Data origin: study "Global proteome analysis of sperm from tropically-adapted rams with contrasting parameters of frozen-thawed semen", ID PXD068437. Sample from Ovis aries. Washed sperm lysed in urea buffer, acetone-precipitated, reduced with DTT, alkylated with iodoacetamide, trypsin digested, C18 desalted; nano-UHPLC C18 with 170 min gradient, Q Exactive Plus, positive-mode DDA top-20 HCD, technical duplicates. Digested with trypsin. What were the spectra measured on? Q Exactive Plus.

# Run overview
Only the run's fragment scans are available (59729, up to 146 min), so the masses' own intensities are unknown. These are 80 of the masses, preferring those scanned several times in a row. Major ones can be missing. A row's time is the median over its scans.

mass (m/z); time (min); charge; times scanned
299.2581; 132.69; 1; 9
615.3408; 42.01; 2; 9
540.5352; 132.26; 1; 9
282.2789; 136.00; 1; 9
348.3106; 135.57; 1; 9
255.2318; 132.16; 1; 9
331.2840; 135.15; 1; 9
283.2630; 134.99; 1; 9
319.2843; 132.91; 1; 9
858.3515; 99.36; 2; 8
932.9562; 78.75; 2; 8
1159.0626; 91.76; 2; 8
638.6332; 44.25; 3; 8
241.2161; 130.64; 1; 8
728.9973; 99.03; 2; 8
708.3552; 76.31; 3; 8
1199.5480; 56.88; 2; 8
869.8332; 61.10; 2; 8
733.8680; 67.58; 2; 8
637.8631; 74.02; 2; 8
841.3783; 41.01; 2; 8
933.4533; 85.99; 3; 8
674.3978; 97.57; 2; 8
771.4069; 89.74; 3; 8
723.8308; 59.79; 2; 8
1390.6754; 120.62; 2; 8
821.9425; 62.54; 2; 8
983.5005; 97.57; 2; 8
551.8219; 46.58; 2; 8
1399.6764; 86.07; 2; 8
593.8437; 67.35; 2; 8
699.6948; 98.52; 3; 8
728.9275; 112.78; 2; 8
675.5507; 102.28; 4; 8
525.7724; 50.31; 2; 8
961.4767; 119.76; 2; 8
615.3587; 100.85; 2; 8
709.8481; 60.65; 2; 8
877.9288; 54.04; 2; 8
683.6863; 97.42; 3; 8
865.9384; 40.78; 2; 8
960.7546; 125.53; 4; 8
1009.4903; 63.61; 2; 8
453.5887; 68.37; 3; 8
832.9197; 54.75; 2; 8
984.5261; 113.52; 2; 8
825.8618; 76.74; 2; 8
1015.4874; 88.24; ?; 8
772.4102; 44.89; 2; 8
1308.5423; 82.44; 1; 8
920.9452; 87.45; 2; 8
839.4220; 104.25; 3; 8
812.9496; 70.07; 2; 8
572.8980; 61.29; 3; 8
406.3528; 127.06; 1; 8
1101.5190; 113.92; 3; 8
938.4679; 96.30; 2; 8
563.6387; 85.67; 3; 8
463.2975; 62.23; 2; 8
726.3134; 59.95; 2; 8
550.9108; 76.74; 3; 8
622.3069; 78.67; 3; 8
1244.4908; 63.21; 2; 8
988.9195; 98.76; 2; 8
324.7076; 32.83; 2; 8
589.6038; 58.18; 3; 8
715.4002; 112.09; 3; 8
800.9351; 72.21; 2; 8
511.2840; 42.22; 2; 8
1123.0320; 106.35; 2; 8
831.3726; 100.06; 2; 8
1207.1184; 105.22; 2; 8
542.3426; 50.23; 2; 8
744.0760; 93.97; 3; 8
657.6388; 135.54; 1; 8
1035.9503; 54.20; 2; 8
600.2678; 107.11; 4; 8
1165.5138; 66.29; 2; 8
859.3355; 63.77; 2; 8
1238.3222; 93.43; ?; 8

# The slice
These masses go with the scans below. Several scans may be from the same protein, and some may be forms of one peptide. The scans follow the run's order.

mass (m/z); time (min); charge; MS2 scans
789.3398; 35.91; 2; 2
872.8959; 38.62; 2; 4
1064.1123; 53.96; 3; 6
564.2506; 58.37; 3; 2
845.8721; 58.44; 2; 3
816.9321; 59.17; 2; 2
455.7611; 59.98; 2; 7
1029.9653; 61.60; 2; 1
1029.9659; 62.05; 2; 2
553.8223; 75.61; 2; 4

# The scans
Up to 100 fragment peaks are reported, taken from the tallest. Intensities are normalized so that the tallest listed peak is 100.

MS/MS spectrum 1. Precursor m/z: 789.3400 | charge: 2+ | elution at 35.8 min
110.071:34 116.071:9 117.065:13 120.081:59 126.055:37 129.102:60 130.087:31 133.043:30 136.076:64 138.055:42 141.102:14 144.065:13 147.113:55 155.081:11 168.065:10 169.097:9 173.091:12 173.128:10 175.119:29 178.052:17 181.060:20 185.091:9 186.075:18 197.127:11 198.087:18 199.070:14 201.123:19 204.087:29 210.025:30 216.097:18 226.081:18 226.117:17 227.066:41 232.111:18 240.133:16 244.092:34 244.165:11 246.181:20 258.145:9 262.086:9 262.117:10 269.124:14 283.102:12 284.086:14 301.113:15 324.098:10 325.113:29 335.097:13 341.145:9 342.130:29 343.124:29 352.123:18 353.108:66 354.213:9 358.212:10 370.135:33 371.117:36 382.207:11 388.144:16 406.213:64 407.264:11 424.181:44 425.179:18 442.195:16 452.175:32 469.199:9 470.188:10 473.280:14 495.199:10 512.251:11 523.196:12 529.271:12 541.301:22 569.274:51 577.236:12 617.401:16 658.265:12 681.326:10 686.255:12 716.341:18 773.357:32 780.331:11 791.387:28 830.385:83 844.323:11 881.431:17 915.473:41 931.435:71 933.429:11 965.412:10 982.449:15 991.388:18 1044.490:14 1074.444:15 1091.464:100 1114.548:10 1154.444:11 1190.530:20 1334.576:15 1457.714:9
Candidate peptides:
1. QDGSVC(+57.02)TGGFYC(+57.02)VK (0.99)
Identified fragments: y1+ (147.113), y2+ (246.181), y3+ (406.213), y4+ (569.274), y5+ (716.341), y6+ (773.357), y7+ (830.385), y8+ (931.435), y9+ (1091.464), y10+ (1190.530), y12+ (1334.576), b2+ (244.092), b3+ (301.113), b4+ (388.144), y1-H2O+ (129.102), y1-NH3+ (130.087), y9-NH3+ (1074.444), b2-H2O+ (226.081), b2-NH3+ (227.066), b3-H2O+ (283.102), b3-NH3+ (284.086), b4-H2O+ (370.135), b4-NH3+ (371.117), b5-H2O+ (469.199), b5-NH3+ (470.188), b9-H2O+ (844.323), b10-H2O+ (991.388), b11-H2O+ (1154.444), a2+ (216.097), precursor-H2O++ (780.331), int. C(+57.02)T (262.086), int. GGF (262.117), int. YC(+57.02) (324.098), int. GGFY (425.179), Imm-F (120.081), Imm-C(cam) (133.043), Imm-Y (136.076)

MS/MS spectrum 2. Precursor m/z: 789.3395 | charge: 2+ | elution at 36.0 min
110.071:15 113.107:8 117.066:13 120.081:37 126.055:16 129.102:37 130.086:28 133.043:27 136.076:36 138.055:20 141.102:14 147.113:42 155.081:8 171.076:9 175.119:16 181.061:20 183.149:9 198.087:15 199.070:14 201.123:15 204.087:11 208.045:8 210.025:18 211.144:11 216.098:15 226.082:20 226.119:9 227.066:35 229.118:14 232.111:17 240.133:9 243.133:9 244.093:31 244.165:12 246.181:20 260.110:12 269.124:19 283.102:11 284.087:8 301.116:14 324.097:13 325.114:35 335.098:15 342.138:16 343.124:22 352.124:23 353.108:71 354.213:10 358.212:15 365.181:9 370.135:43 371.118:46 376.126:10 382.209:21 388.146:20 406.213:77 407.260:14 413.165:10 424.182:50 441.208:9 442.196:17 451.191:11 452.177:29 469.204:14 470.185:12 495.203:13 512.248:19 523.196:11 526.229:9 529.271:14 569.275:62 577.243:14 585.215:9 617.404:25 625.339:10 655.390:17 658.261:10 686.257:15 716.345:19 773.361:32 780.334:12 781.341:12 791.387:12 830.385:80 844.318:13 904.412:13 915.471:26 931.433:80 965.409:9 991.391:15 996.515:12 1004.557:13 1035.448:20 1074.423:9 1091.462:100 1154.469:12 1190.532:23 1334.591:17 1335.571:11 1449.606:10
The same precursor as scan 1 and at about the same time. Shared peaks include scan 1's y4+, y5+, y6+, y7+, y8+, y9+, y10+ and y12+.
Candidate peptides:
1. QDGSVC(+57.02)TGGFYC(+57.02)VK (0.99)
Identified fragments: y1+ (147.113), y2+ (246.181), y3+ (406.213), y4+ (569.275), y5+ (716.345), y6+ (773.361), y7+ (830.385), y8+ (931.433), y9+ (1091.462), y10+ (1190.532), y12+ (1334.591), y13+ (1449.606), b2+ (244.093), b3+ (301.116), b4+ (388.146), y1-H2O+ (129.102), y1-NH3+ (130.086), b2-H2O+ (226.082), b2-NH3+ (227.066), b3-H2O+ (283.102), b3-NH3+ (284.087), b4-H2O+ (370.135), b4-NH3+ (371.118), b5-H2O+ (469.204), b5-NH3+ (470.185), b9-H2O+ (844.318), b10-H2O+ (991.391), a2+ (216.098), precursor-H2O++ (780.334), int. C(+57.02)TGG (376.126), Imm-F (120.081), Imm-C(cam) (133.043), Imm-Y (136.076)

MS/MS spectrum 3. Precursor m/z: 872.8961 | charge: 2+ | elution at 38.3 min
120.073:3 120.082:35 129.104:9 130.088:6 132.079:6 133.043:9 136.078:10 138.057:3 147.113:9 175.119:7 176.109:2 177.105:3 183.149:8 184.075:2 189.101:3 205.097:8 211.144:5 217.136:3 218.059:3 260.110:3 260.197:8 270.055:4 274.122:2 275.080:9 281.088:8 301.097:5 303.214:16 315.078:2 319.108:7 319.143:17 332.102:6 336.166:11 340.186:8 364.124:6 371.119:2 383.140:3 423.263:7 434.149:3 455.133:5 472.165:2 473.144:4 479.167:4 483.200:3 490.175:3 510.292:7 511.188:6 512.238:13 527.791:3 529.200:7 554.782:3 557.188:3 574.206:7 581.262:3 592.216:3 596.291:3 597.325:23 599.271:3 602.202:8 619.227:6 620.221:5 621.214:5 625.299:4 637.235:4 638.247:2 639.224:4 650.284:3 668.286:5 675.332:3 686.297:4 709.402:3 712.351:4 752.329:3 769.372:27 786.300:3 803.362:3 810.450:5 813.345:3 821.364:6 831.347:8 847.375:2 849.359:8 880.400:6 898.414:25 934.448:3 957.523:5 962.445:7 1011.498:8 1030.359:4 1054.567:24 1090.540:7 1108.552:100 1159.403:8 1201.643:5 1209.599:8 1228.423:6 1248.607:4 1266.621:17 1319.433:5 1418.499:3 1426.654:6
Candidate peptides:
1. FGNC(+57.02)GTPIEGDSSYIK (0.99)
Identified fragments: y1+ (147.113), y2+ (260.197), y3+ (423.263), y4+ (510.292), y5+ (597.325), y6+ (712.351), y7+ (769.372), y8+ (898.414), y9+ (1011.498), y10+ (1108.552), y10++ (554.782), y11+ (1209.599), y12+ (1266.621), y13+ (1426.654), b2+ (205.097), b3+ (319.143), b4+ (479.167), b6+ (637.235), b8+ (847.375), y1-H2O+ (129.104), y1-NH3+ (130.088), y8-H2O+ (880.400), y10-H2O+ (1090.540), y12-H2O+ (1248.607), y12-NH3++ (625.299), b6-H2O+ (619.227), a2+ (177.105), int. PI-CO (183.149), int. PI (211.144), int. C(+57.02)G (218.059), int. NC(+57.02) (275.080), int. C(+57.02)GT-H2O (301.097), int. C(+57.02)GT (319.108), int. GNC(+57.02) (332.102), int. PIE (340.186), int. PIEGD (512.238), int. PIEGDS (599.271), Imm-F (120.082), Imm-C(cam) (133.043), Imm-Y (136.078)
Probably mixed in: SSEESHEDEEC(+57.02)VFPFTYKDKR (3+), giving y1+ (175.119), y2+ (303.214), y5+ (709.402), y6+ (810.450), b9+ (1030.359), y8+ (1054.567), b10+ (1159.403), y9+ (1201.643), b11+ (1319.433), b12+ (1418.499)

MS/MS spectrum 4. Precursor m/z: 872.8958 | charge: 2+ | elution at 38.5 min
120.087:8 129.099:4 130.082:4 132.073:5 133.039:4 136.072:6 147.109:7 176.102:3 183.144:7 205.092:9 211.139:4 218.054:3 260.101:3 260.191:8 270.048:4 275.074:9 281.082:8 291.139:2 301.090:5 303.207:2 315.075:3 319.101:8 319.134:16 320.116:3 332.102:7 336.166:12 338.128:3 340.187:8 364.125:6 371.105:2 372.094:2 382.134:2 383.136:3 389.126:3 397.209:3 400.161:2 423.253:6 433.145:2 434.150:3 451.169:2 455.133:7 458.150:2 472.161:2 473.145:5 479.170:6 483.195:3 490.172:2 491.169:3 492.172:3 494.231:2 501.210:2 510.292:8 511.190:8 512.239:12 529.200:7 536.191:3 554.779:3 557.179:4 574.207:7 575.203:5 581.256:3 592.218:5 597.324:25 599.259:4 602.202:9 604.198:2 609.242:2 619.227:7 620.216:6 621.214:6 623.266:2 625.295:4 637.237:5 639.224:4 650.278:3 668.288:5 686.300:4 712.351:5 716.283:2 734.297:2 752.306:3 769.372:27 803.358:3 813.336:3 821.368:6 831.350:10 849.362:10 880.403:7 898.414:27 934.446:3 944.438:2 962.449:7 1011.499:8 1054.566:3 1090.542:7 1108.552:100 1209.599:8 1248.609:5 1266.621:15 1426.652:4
Same precursor as scan 3 and at about the same time. The peaks in common include that scan's y7+, y8+, y9+, y10+, y10++, y11+, y12+ and y13+.
Candidate peptides:
1. FGNC(+57.02)GTPIEGDSSYIK (0.99)
Identified fragments: y4+ (510.292), y5+ (597.324), y6+ (712.351), y7+ (769.372), y8+ (898.414), y9+ (1011.499), y10+ (1108.552), y10++ (554.779), y11+ (1209.599), y12+ (1266.621), y13+ (1426.652), b4+ (479.170), b5+ (536.191), b6+ (637.237), b7+ (734.297), y8-H2O+ (880.403), y10-H2O+ (1090.542), y12-H2O+ (1248.609), y12-NH3++ (625.295), b6-H2O+ (619.227), b6-NH3+ (620.216), b7-H2O+ (716.283), a6+ (609.242), int. GNC(+57.02) (332.102), int. PIE (340.187), int. GNC(+57.02)G (389.126), int. PIEG (397.209), int. PIEGD (512.239)

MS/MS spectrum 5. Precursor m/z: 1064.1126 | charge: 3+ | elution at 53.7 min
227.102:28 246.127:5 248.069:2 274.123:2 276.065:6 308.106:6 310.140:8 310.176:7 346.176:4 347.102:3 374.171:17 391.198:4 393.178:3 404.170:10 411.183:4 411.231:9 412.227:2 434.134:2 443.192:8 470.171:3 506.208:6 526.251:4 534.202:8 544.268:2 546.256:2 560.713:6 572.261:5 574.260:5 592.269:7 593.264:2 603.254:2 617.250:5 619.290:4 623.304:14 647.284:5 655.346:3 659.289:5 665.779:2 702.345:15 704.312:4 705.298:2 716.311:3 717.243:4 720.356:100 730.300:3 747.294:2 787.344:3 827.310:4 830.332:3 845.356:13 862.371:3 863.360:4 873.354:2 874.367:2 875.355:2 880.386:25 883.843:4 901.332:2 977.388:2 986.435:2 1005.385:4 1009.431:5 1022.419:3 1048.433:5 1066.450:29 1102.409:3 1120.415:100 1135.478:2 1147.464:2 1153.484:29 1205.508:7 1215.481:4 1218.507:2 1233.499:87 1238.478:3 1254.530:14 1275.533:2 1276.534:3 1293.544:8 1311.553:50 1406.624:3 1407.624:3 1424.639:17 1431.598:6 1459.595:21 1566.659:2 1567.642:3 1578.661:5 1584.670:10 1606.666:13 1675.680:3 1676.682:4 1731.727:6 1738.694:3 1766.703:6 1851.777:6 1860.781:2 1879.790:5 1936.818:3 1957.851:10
Candidate peptides:
1. SC(+57.02)RPASGEC(+57.02)DLPEFC(+57.02)LGTSGEC(+57.02)PPDTYK (0.99)
Identified fragments: y2+ (310.176), y4+ (526.251), y5+ (623.304), y6+ (720.356), y7+ (880.386), y8+ (1009.431), y9+ (1066.450), y10+ (1153.484), y11+ (1254.530), y12+ (1311.553), y13+ (1424.639), y14+ (1584.670), y15+ (1731.727), y16+ (1860.781), b2+ (248.069), b3+ (404.170), b5+ (572.261), b6+ (659.289), b7+ (716.311), b8+ (845.356), b9+ (1005.385), b10+ (1120.415), b10++ (560.713), b11+ (1233.499), b11++ (617.250), b12++ (665.779), b13+ (1459.595), b13++ (730.300), b14+ (1606.666), b15+ (1766.703), b15++ (883.843), b16+ (1879.790), y6-H2O+ (702.345), y7-H2O+ (862.371), y7-NH3+ (863.360), y9-H2O+ (1048.433), y10-H2O+ (1135.478), y12-H2O+ (1293.544), y13-H2O+ (1406.624), y13-NH3++ (704.312), y14-H2O+ (1566.659), y14-NH3+ (1567.642), b10-H2O+ (1102.409), b11-H2O+ (1215.481), b21-NH3++ (1147.464), a5+ (544.268), a9+ (977.388), a11+ (1205.508), a13+ (1431.598), a14+ (1578.661), a15+ (1738.694), a16+ (1851.777), int. PE (227.102), int. C(+57.02)L-CO (246.127), int. C(+57.02)L (274.123), int. C(+57.02)D (276.065), int. FC(+57.02) (308.106), int. PPD (310.140), int. GEC(+57.02) (347.102), int. PEF (374.171), int. RPAS (412.227), int. SGEC(+57.02) (434.134), int. C(+57.02)PPD (470.171), int. PEFC(+57.02) (534.202), int. PEFC(+57.02)L (647.284), y13-H2O+ isotope (1407.624)

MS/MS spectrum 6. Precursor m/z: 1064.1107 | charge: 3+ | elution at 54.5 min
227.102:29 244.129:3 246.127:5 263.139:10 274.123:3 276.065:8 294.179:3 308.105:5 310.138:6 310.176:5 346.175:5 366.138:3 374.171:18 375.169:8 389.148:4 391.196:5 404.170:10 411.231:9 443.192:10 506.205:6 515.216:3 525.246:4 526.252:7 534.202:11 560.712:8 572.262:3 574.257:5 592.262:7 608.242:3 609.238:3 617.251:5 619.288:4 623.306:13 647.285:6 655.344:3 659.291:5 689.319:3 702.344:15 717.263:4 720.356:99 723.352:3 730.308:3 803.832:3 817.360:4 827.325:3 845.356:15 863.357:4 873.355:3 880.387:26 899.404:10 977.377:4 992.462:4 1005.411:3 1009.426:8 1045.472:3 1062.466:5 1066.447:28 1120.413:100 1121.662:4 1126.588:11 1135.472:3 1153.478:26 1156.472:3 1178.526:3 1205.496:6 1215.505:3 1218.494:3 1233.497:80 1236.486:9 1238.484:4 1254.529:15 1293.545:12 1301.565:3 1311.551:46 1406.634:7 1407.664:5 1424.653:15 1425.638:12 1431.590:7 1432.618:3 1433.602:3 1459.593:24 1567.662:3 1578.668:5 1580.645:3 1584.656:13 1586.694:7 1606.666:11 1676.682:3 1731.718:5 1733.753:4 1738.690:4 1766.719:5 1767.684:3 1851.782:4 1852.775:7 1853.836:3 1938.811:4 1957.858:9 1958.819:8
The same precursor as scan 5. Shared peaks include that scan's y8+, y9+, y10+, y11+, y12+, y13+, y14+ and y15+.
Candidate peptides:
1. SC(+57.02)RPASGEC(+57.02)DLPEFC(+57.02)LGTSGEC(+57.02)PPDTYK (0.99)
Identified fragments: y2+ (310.176), y3+ (411.231), y4+ (526.252), y5+ (623.306), y6+ (720.356), y7+ (880.387), y8+ (1009.426), y9+ (1066.447), y10+ (1153.478), y11+ (1254.529), y12+ (1311.551), y13+ (1424.653), y14+ (1584.656), y15+ (1731.718), y17+ (1957.858), b3+ (404.170), b5+ (572.262), b6+ (659.291), b8+ (845.356), b10+ (1120.413), b10++ (560.712), b11+ (1233.497), b11++ (617.251), b13+ (1459.593), b13++ (730.308), b14+ (1606.666), b14++ (803.832), b15+ (1766.719), y6-H2O+ (702.344), y7-NH3+ (863.357), y10-H2O+ (1135.472), y12-H2O+ (1293.545), y12-H2O++ (647.285), y13-H2O+ (1406.634), y14-NH3+ (1567.662), b11-H2O+ (1215.505), b11-H2O++ (608.242), a8+ (817.360), a11+ (1205.496), a13+ (1431.590), a14+ (1578.668), a15+ (1738.690), int. PE (227.102), int. C(+57.02)L-CO (246.127), int. C(+57.02)L (274.123), int. C(+57.02)D (276.065), int. FC(+57.02) (308.105), int. PPD (310.138), int. PEF (374.171), int. C(+57.02)DL (389.148), int. PEFC(+57.02) (534.202)

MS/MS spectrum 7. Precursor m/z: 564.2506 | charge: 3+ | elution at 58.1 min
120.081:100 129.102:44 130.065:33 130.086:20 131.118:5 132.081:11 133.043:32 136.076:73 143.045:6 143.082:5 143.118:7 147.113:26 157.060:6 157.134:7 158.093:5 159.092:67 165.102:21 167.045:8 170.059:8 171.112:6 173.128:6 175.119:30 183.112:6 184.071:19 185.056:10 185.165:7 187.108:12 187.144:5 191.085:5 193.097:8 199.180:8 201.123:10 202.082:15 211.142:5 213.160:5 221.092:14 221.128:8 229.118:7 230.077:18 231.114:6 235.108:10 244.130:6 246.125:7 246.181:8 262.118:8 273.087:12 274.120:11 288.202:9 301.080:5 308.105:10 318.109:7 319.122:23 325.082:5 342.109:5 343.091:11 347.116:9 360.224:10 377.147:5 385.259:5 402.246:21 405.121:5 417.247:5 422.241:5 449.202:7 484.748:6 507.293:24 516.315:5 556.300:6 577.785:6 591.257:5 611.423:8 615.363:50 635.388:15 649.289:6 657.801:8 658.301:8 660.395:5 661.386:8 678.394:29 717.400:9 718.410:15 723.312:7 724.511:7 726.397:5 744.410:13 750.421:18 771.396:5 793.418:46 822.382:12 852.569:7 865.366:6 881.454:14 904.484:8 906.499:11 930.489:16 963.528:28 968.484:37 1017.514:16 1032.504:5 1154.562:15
Candidate peptides:
1. NDFC(+57.02)WSMDKFNVK (0.99)
Identified fragments: y1+ (147.113), y2+ (246.181), y3+ (360.224), y4+ (507.293), y5+ (635.388), y6+ (750.421), y7+ (881.454), y8+ (968.484), y8++ (484.748), y9+ (1154.562), y9++ (577.785), y10++ (657.801), b2+ (230.077), b3+ (377.147), y1-H2O+ (129.102), y1-NH3+ (130.086), y10-NH3++ (649.289), a2+ (202.082), Imm-F (120.081), Imm-C(cam) (133.043), Imm-W (159.092), y10++ isotope (658.301)

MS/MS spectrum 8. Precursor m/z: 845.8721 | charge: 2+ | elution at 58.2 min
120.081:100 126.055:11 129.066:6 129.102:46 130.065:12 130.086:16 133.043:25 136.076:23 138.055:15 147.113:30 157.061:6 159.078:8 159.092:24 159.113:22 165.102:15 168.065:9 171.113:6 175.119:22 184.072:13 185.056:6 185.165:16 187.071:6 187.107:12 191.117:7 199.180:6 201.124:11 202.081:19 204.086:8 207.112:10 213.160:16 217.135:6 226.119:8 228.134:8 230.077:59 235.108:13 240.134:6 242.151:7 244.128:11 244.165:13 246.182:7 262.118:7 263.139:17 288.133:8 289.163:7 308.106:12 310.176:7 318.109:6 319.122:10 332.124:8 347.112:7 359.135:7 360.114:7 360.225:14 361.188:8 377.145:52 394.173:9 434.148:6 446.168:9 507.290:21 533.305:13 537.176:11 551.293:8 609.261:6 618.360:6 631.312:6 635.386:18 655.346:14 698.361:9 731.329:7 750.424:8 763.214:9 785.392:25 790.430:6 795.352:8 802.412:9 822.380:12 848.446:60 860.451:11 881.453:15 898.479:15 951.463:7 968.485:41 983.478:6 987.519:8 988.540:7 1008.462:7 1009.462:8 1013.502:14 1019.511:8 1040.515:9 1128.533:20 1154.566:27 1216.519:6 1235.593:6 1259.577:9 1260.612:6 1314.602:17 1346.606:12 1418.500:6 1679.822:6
The same neutral mass as scan 7, in a different charge state and at about the same time. The peaks in common include that scan's y1+, y2+, y3+, y4+, y5+, y7+, y8+ and y9+.
Candidate peptides:
1. NDFC(+57.02)WSMDKFNVK (0.99)
Identified fragments: y1+ (147.113), y2+ (246.182), y3+ (360.225), y4+ (507.290), y5+ (635.386), y7+ (881.453), y8+ (968.485), y9+ (1154.566), y10+ (1314.602), y11++ (731.329), b2+ (230.077), b3+ (377.145), b4+ (537.176), y1-H2O+ (129.102), y1-NH3+ (130.086), y5-NH3+ (618.360), y8-NH3+ (951.463), b3-H2O+ (359.135), a2+ (202.081), int. FNV (361.188), int. C(+57.02)WS (434.148), Imm-F (120.081), Imm-C(cam) (133.043), Imm-W (159.092)

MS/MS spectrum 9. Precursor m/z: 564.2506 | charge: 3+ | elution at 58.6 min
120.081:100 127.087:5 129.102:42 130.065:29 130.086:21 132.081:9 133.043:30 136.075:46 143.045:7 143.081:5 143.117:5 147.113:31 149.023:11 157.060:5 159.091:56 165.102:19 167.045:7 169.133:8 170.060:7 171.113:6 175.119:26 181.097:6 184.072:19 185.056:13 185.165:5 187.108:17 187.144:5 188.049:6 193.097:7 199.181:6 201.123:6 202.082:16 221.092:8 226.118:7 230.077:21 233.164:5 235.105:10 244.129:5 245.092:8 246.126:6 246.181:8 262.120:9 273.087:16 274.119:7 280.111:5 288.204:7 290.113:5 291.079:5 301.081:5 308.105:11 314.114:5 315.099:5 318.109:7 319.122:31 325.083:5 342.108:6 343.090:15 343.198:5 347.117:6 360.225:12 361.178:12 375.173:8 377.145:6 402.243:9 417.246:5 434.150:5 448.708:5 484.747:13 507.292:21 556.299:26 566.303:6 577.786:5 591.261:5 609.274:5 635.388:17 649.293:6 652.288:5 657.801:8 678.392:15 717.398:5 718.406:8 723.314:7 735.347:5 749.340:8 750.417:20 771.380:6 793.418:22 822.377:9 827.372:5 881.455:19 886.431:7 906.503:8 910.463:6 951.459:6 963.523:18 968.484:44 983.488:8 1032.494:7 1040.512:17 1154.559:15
Same precursor as scan 7 and at about the same time. Shared peaks include that scan's y5+, y6+, y7+, y8+, y8++, y9+, y9++ and y10++.
Candidate peptides:
1. NDFC(+57.02)WSMDKFNVK (0.99)
Identified fragments: y1+ (147.113), y2+ (246.181), y3+ (360.225), y4+ (507.292), y5+ (635.388), y6+ (750.417), y7+ (881.455), y8+ (968.484), y8++ (484.747), y9+ (1154.559), y9++ (577.786), y10++ (657.801), b2+ (230.077), b3+ (377.145), y1-H2O+ (129.102), y1-NH3+ (130.086), y3-NH3+ (343.198), y8-NH3+ (951.459), y10-NH3++ (649.293), a2+ (202.082), int. MDK (375.173), int. C(+57.02)WS (434.150), Imm-F (120.081), Imm-C(cam) (133.043), Imm-W (159.091)

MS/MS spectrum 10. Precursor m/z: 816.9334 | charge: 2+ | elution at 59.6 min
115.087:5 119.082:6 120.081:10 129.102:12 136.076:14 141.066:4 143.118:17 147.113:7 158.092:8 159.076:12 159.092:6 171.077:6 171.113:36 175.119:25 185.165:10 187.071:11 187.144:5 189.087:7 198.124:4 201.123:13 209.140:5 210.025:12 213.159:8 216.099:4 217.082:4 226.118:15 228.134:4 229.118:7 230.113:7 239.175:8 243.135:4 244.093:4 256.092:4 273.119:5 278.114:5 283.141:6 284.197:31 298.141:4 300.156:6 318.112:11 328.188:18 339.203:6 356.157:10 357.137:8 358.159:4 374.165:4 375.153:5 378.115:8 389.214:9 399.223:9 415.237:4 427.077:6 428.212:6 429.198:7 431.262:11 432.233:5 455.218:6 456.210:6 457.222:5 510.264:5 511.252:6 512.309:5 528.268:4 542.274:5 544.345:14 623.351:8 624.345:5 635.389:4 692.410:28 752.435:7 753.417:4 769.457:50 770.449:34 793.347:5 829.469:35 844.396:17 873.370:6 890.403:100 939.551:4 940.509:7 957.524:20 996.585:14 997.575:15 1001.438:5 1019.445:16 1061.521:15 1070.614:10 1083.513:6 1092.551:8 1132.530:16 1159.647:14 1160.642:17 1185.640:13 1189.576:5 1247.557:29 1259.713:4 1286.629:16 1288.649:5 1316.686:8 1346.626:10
Candidate peptides: unknown
A peptide near this m/z would explain some peaks: GEMMDLQHGSLFLR (2+), giving y1+ (175.119), b2+ (187.071), b3+ (318.112), y5+ (635.389), y6+ (692.410), y7+ (829.469), y8+ (957.524), y9+ (1070.614), y10+ (1185.640), y11+ (1316.686)

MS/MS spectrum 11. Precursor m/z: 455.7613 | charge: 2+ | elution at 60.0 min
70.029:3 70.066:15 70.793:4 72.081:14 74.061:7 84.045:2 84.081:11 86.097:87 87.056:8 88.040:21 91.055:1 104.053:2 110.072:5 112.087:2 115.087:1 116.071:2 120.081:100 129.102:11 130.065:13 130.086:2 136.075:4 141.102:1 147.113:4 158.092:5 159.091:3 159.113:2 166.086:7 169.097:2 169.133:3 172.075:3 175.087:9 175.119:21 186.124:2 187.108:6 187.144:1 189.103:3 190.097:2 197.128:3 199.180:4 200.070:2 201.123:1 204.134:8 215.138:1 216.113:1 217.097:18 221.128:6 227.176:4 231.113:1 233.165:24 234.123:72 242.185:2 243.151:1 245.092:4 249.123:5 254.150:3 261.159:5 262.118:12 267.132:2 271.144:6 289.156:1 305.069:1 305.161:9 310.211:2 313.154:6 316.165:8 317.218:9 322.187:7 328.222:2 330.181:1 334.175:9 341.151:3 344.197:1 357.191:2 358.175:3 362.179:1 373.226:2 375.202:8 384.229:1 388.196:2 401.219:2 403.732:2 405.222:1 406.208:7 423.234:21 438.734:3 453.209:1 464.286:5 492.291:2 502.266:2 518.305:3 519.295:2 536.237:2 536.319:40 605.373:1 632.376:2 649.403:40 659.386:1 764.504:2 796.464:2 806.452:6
Candidate peptides:
1. NFLLTFR (0.99)
Identified fragments: y1+ (175.119), y2+ (322.187), y3+ (423.234), y4+ (536.319), y5+ (649.403), y6+ (796.464), b2+ (262.118), b3+ (375.202), y1-NH3+ (158.092), y2-NH3+ (305.161), y3-H2O+ (405.222), y3-NH3+ (406.208), y4-H2O+ (518.305), y4-NH3+ (519.295), y5-NH3+ (632.376), b2-NH3+ (245.092), b3-H2O+ (357.191), b3-NH3+ (358.175), a1+ (87.056), a2+ (234.123), int. LT-CO (187.144), int. LT-H2O (197.128), int. LL-CO (199.180), int. LT (215.138), int. TF-CO (221.128), int. LL (227.176), int. TF-H2O (231.113), int. FL-CO (233.165), int. TF (249.123), int. FL (261.159), int. LLT-H2O (310.211), int. LLT (328.222), Imm-T (74.061), Imm-L/I (86.097), Imm-R-NH3 (112.087), Imm-F (120.081)

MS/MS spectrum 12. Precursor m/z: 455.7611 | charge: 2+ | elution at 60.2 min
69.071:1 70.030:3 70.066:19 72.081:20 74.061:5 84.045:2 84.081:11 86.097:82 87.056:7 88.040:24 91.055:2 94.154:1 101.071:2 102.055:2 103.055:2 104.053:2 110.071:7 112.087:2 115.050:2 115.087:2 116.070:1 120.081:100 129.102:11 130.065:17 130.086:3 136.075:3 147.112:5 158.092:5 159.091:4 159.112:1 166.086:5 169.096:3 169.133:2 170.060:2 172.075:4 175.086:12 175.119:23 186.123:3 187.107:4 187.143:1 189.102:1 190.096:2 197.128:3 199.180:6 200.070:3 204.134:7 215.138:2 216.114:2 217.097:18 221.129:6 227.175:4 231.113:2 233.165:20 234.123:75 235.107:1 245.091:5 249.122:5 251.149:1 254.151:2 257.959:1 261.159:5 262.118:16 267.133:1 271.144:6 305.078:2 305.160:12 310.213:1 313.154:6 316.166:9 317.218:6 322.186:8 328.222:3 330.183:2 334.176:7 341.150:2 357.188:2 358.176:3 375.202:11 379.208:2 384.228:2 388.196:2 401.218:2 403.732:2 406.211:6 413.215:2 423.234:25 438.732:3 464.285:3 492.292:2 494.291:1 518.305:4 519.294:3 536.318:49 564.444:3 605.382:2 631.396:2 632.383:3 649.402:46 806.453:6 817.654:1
Same precursor as scan 11 and at about the same time. The peaks in common include that scan's b2+, b3+, y1+, y2+, y3+, y4+ and y5+.
Candidate peptides:
1. NFLLTFR (0.98)
Identified fragments: y1+ (175.119), y2+ (322.186), y3+ (423.234), y4+ (536.318), y5+ (649.402), b2+ (262.118), b3+ (375.202), y1-NH3+ (158.092), y2-NH3+ (305.160), y3-NH3+ (406.211), y4-H2O+ (518.305), y4-NH3+ (519.294), y5-H2O+ (631.396), b2-NH3+ (245.091), b3-H2O+ (357.188), b3-NH3+ (358.176), a1+ (87.056), a2+ (234.123), int. LT-CO (187.143), int. LT-H2O (197.128), int. LL-CO (199.180), int. LT (215.138), int. TF-CO (221.129), int. LL (227.175), int. TF-H2O (231.113), int. FL-CO (233.165), int. TF (249.122), int. FL (261.159), int. LLT-H2O (310.213), int. LLT (328.222), Imm-T (74.061), Imm-L/I (86.097), Imm-R-NH3 (112.087), Imm-F (120.081)

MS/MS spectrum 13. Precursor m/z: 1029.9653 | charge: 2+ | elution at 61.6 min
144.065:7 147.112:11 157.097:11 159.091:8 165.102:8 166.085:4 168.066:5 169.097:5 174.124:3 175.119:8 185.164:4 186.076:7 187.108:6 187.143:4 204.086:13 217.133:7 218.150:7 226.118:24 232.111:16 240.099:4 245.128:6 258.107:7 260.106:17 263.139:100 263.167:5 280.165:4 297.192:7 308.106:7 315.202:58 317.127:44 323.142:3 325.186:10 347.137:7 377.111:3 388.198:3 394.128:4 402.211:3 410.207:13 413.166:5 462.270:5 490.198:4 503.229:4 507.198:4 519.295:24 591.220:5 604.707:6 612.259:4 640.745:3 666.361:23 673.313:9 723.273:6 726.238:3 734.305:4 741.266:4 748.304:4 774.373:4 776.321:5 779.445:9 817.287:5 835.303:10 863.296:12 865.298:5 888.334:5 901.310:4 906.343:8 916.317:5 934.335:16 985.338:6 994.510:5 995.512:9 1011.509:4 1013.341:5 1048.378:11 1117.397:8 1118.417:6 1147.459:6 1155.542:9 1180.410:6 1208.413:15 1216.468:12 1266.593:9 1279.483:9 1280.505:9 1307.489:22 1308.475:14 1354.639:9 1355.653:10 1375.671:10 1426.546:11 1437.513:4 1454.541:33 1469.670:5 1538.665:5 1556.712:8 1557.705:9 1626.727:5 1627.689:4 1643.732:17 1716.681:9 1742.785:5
Candidate peptides:
1. GVC(+57.02)VSSDAQC(+57.02)SEIFGFPAK (0.99)
Identified fragments: y1+ (147.112), y2+ (218.150), y3+ (315.202), y4+ (462.270), y5+ (519.295), y6+ (666.361), y7+ (779.445), y9+ (995.512), y10+ (1155.542), y12+ (1354.639), y13+ (1469.670), y14+ (1556.712), y15+ (1643.732), y16+ (1742.785), b2+ (157.097), b3+ (317.127), b5+ (503.229), b8+ (776.321), b12+ (1280.505), y3-H2O+ (297.192), y11-NH3+ (1266.593), y15-NH3+ (1626.727), int. C(+57.02)VS (347.137), int. C(+57.02)SE (377.111), int. C(+57.02)SEI (490.198), y12+ isotope (1355.653), y14+ isotope (1557.705)

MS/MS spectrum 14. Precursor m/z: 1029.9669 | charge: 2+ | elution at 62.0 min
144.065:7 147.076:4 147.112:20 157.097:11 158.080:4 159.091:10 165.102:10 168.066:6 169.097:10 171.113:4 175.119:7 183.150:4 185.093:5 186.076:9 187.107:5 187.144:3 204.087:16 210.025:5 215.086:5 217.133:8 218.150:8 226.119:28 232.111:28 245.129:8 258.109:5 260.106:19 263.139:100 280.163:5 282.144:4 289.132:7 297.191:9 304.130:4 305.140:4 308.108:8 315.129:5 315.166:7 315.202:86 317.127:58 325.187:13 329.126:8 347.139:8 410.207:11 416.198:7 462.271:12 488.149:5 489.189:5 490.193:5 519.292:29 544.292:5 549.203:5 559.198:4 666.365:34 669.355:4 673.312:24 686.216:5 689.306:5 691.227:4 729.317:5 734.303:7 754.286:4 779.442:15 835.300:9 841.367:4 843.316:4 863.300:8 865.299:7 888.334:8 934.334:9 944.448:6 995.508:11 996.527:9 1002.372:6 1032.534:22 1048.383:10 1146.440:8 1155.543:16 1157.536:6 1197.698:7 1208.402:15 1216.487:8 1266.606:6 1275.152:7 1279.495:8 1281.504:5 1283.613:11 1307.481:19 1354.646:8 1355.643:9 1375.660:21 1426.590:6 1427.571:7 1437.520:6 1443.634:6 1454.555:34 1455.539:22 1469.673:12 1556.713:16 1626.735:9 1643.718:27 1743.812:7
The same precursor as scan 13 and at about the same time. Recurring here: that scan's y6+, y7+, y9+, y10+, y12+, y13+, y14+ and y15+.
Candidate peptides:
1. GVC(+57.02)VSSDAQC(+57.02)SEIFGFPAK (0.99)
Identified fragments: y1+ (147.112), y2+ (218.150), y3+ (315.202), y4+ (462.271), y5+ (519.292), y6+ (666.365), y7+ (779.442), y9+ (995.508), y10+ (1155.543), y11+ (1283.613), y12+ (1354.646), y13+ (1469.673), y14+ (1556.713), y15+ (1643.718), b2+ (157.097), b3+ (317.127), b4+ (416.198), y3-H2O+ (297.191), y15-NH3+ (1626.735), a3+ (289.132), int. DAQ (315.129), int. C(+57.02)VS-H2O (329.126), int. C(+57.02)VS (347.139), int. C(+57.02)SEI (490.193), y12+ isotope (1355.643)

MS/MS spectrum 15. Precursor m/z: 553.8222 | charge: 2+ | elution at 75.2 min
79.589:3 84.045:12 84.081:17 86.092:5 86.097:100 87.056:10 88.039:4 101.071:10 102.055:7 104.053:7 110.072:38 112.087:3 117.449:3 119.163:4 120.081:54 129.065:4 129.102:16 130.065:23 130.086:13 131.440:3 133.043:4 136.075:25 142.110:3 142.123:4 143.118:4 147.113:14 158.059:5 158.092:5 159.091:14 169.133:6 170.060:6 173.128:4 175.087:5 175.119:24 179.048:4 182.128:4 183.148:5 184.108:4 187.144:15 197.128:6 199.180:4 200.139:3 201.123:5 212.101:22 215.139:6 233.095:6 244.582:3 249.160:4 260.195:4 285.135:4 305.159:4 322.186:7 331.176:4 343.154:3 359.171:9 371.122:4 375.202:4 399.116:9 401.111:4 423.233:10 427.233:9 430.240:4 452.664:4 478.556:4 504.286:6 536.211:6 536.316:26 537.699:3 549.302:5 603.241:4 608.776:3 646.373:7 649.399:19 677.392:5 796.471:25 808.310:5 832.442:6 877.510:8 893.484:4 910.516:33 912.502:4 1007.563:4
Against scan 11, the neutral mass is about 196.12 Da heavier. Shared peaks include that scan's y1+, y2+, y3+, y4+, y5+ and y6+.
Candidate peptides:
1. VPNFLLTFR (0.99)
Identified fragments: y1+ (175.119), y2+ (322.186), y3+ (423.233), y4+ (536.316), y5+ (649.399), y6+ (796.471), y7+ (910.516), y8+ (1007.563), y8++ (504.286), b2+ (197.128), y1-NH3+ (158.092), y2-NH3+ (305.159), y7-NH3+ (893.484), a2+ (169.133), int. PN-CO (184.108), int. LT-CO (187.144), int. PN (212.101), int. LT (215.139), int. PNF (359.171), int. NFL (375.202), Imm-L/I (86.097), Imm-N (87.056), Imm-R-NH3 (112.087), Imm-F (120.081)

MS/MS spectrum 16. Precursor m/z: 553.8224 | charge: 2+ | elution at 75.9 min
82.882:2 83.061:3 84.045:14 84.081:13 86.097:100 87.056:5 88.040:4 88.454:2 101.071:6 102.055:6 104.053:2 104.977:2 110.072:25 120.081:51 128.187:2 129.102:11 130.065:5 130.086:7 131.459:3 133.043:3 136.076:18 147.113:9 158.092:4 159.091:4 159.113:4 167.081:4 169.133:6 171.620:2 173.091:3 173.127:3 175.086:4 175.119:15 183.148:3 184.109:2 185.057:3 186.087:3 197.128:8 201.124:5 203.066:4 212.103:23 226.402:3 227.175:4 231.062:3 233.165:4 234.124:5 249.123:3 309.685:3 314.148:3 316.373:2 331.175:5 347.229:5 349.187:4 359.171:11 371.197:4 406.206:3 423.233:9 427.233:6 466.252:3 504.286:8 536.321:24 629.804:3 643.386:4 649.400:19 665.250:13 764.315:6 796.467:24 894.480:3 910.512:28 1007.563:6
Same precursor as scan 15. Recurring here: scan 15's y1+, y3+, y4+, y5+, y6+, y7+, y8+ and y8++.
Candidate peptides:
1. VPNFLLTFR (0.99)
Identified fragments: y1+ (175.119), y3+ (423.233), y4+ (536.321), y5+ (649.400), y6+ (796.467), y7+ (910.512), y8+ (1007.563), y8++ (504.286), b2+ (197.128), y1-NH3+ (158.092), y3-NH3+ (406.206), a2+ (169.133), int. PN-CO (184.109), int. PN (212.103), int. LL (227.175), int. TF (249.123), int. PNF (359.171), Imm-L/I (86.097), Imm-N (87.056), Imm-F (120.081)

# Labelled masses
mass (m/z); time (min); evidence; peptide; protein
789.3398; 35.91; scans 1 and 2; QDGSVC(+57.02)TGGFYC(+57.02)VK; Uncharacterized protein (A0AC11CWQ1)
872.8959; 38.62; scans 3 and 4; FGNC(+57.02)GTPIEGDSSYIK; Uncharacterized protein (A0AC11CWQ1)
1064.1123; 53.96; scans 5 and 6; SC(+57.02)RPASGEC(+57.02)DLPEFC(+57.02)LGTSGEC(+57.02)PPDTYK; Uncharacterized protein (A0AC11CWQ1)
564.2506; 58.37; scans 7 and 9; NDFC(+57.02)WSMDKFNVK; Uncharacterized protein (A0AC11CWQ1)
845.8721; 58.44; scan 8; NDFC(+57.02)WSMDKFNVK; Uncharacterized protein (A0AC11CWQ1)
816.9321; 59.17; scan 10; no label; -
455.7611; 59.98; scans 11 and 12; NFLLTFR; CUB domain-containing protein (A0A836CSK9)
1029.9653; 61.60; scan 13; GVC(+57.02)VSSDAQC(+57.02)SEIFGFPAK; Uncharacterized protein (A0AC11CWQ1)
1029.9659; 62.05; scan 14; GVC(+57.02)VSSDAQC(+57.02)SEIFGFPAK; Uncharacterized protein (A0AC11CWQ1)
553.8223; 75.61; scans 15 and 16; VPNFLLTFR; CUB domain-containing protein (A0A836CSK9)

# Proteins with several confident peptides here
- Scans 1, 2, 3, 4, 5, 6, 7, 8, 9, 13 and 14: 5 peptides of Uncharacterized protein (LOC101115734, A0AC11CWQ1). These scans cover residues 500-560, 577-592 and 627-639 of its 820 residues.
- Scans 11, 12, 15 and 16: 2 peptides of CUB domain-containing protein (JEQ12_011725, A0A836CSK9). These scans cover residues 241-249 of its 252 residues.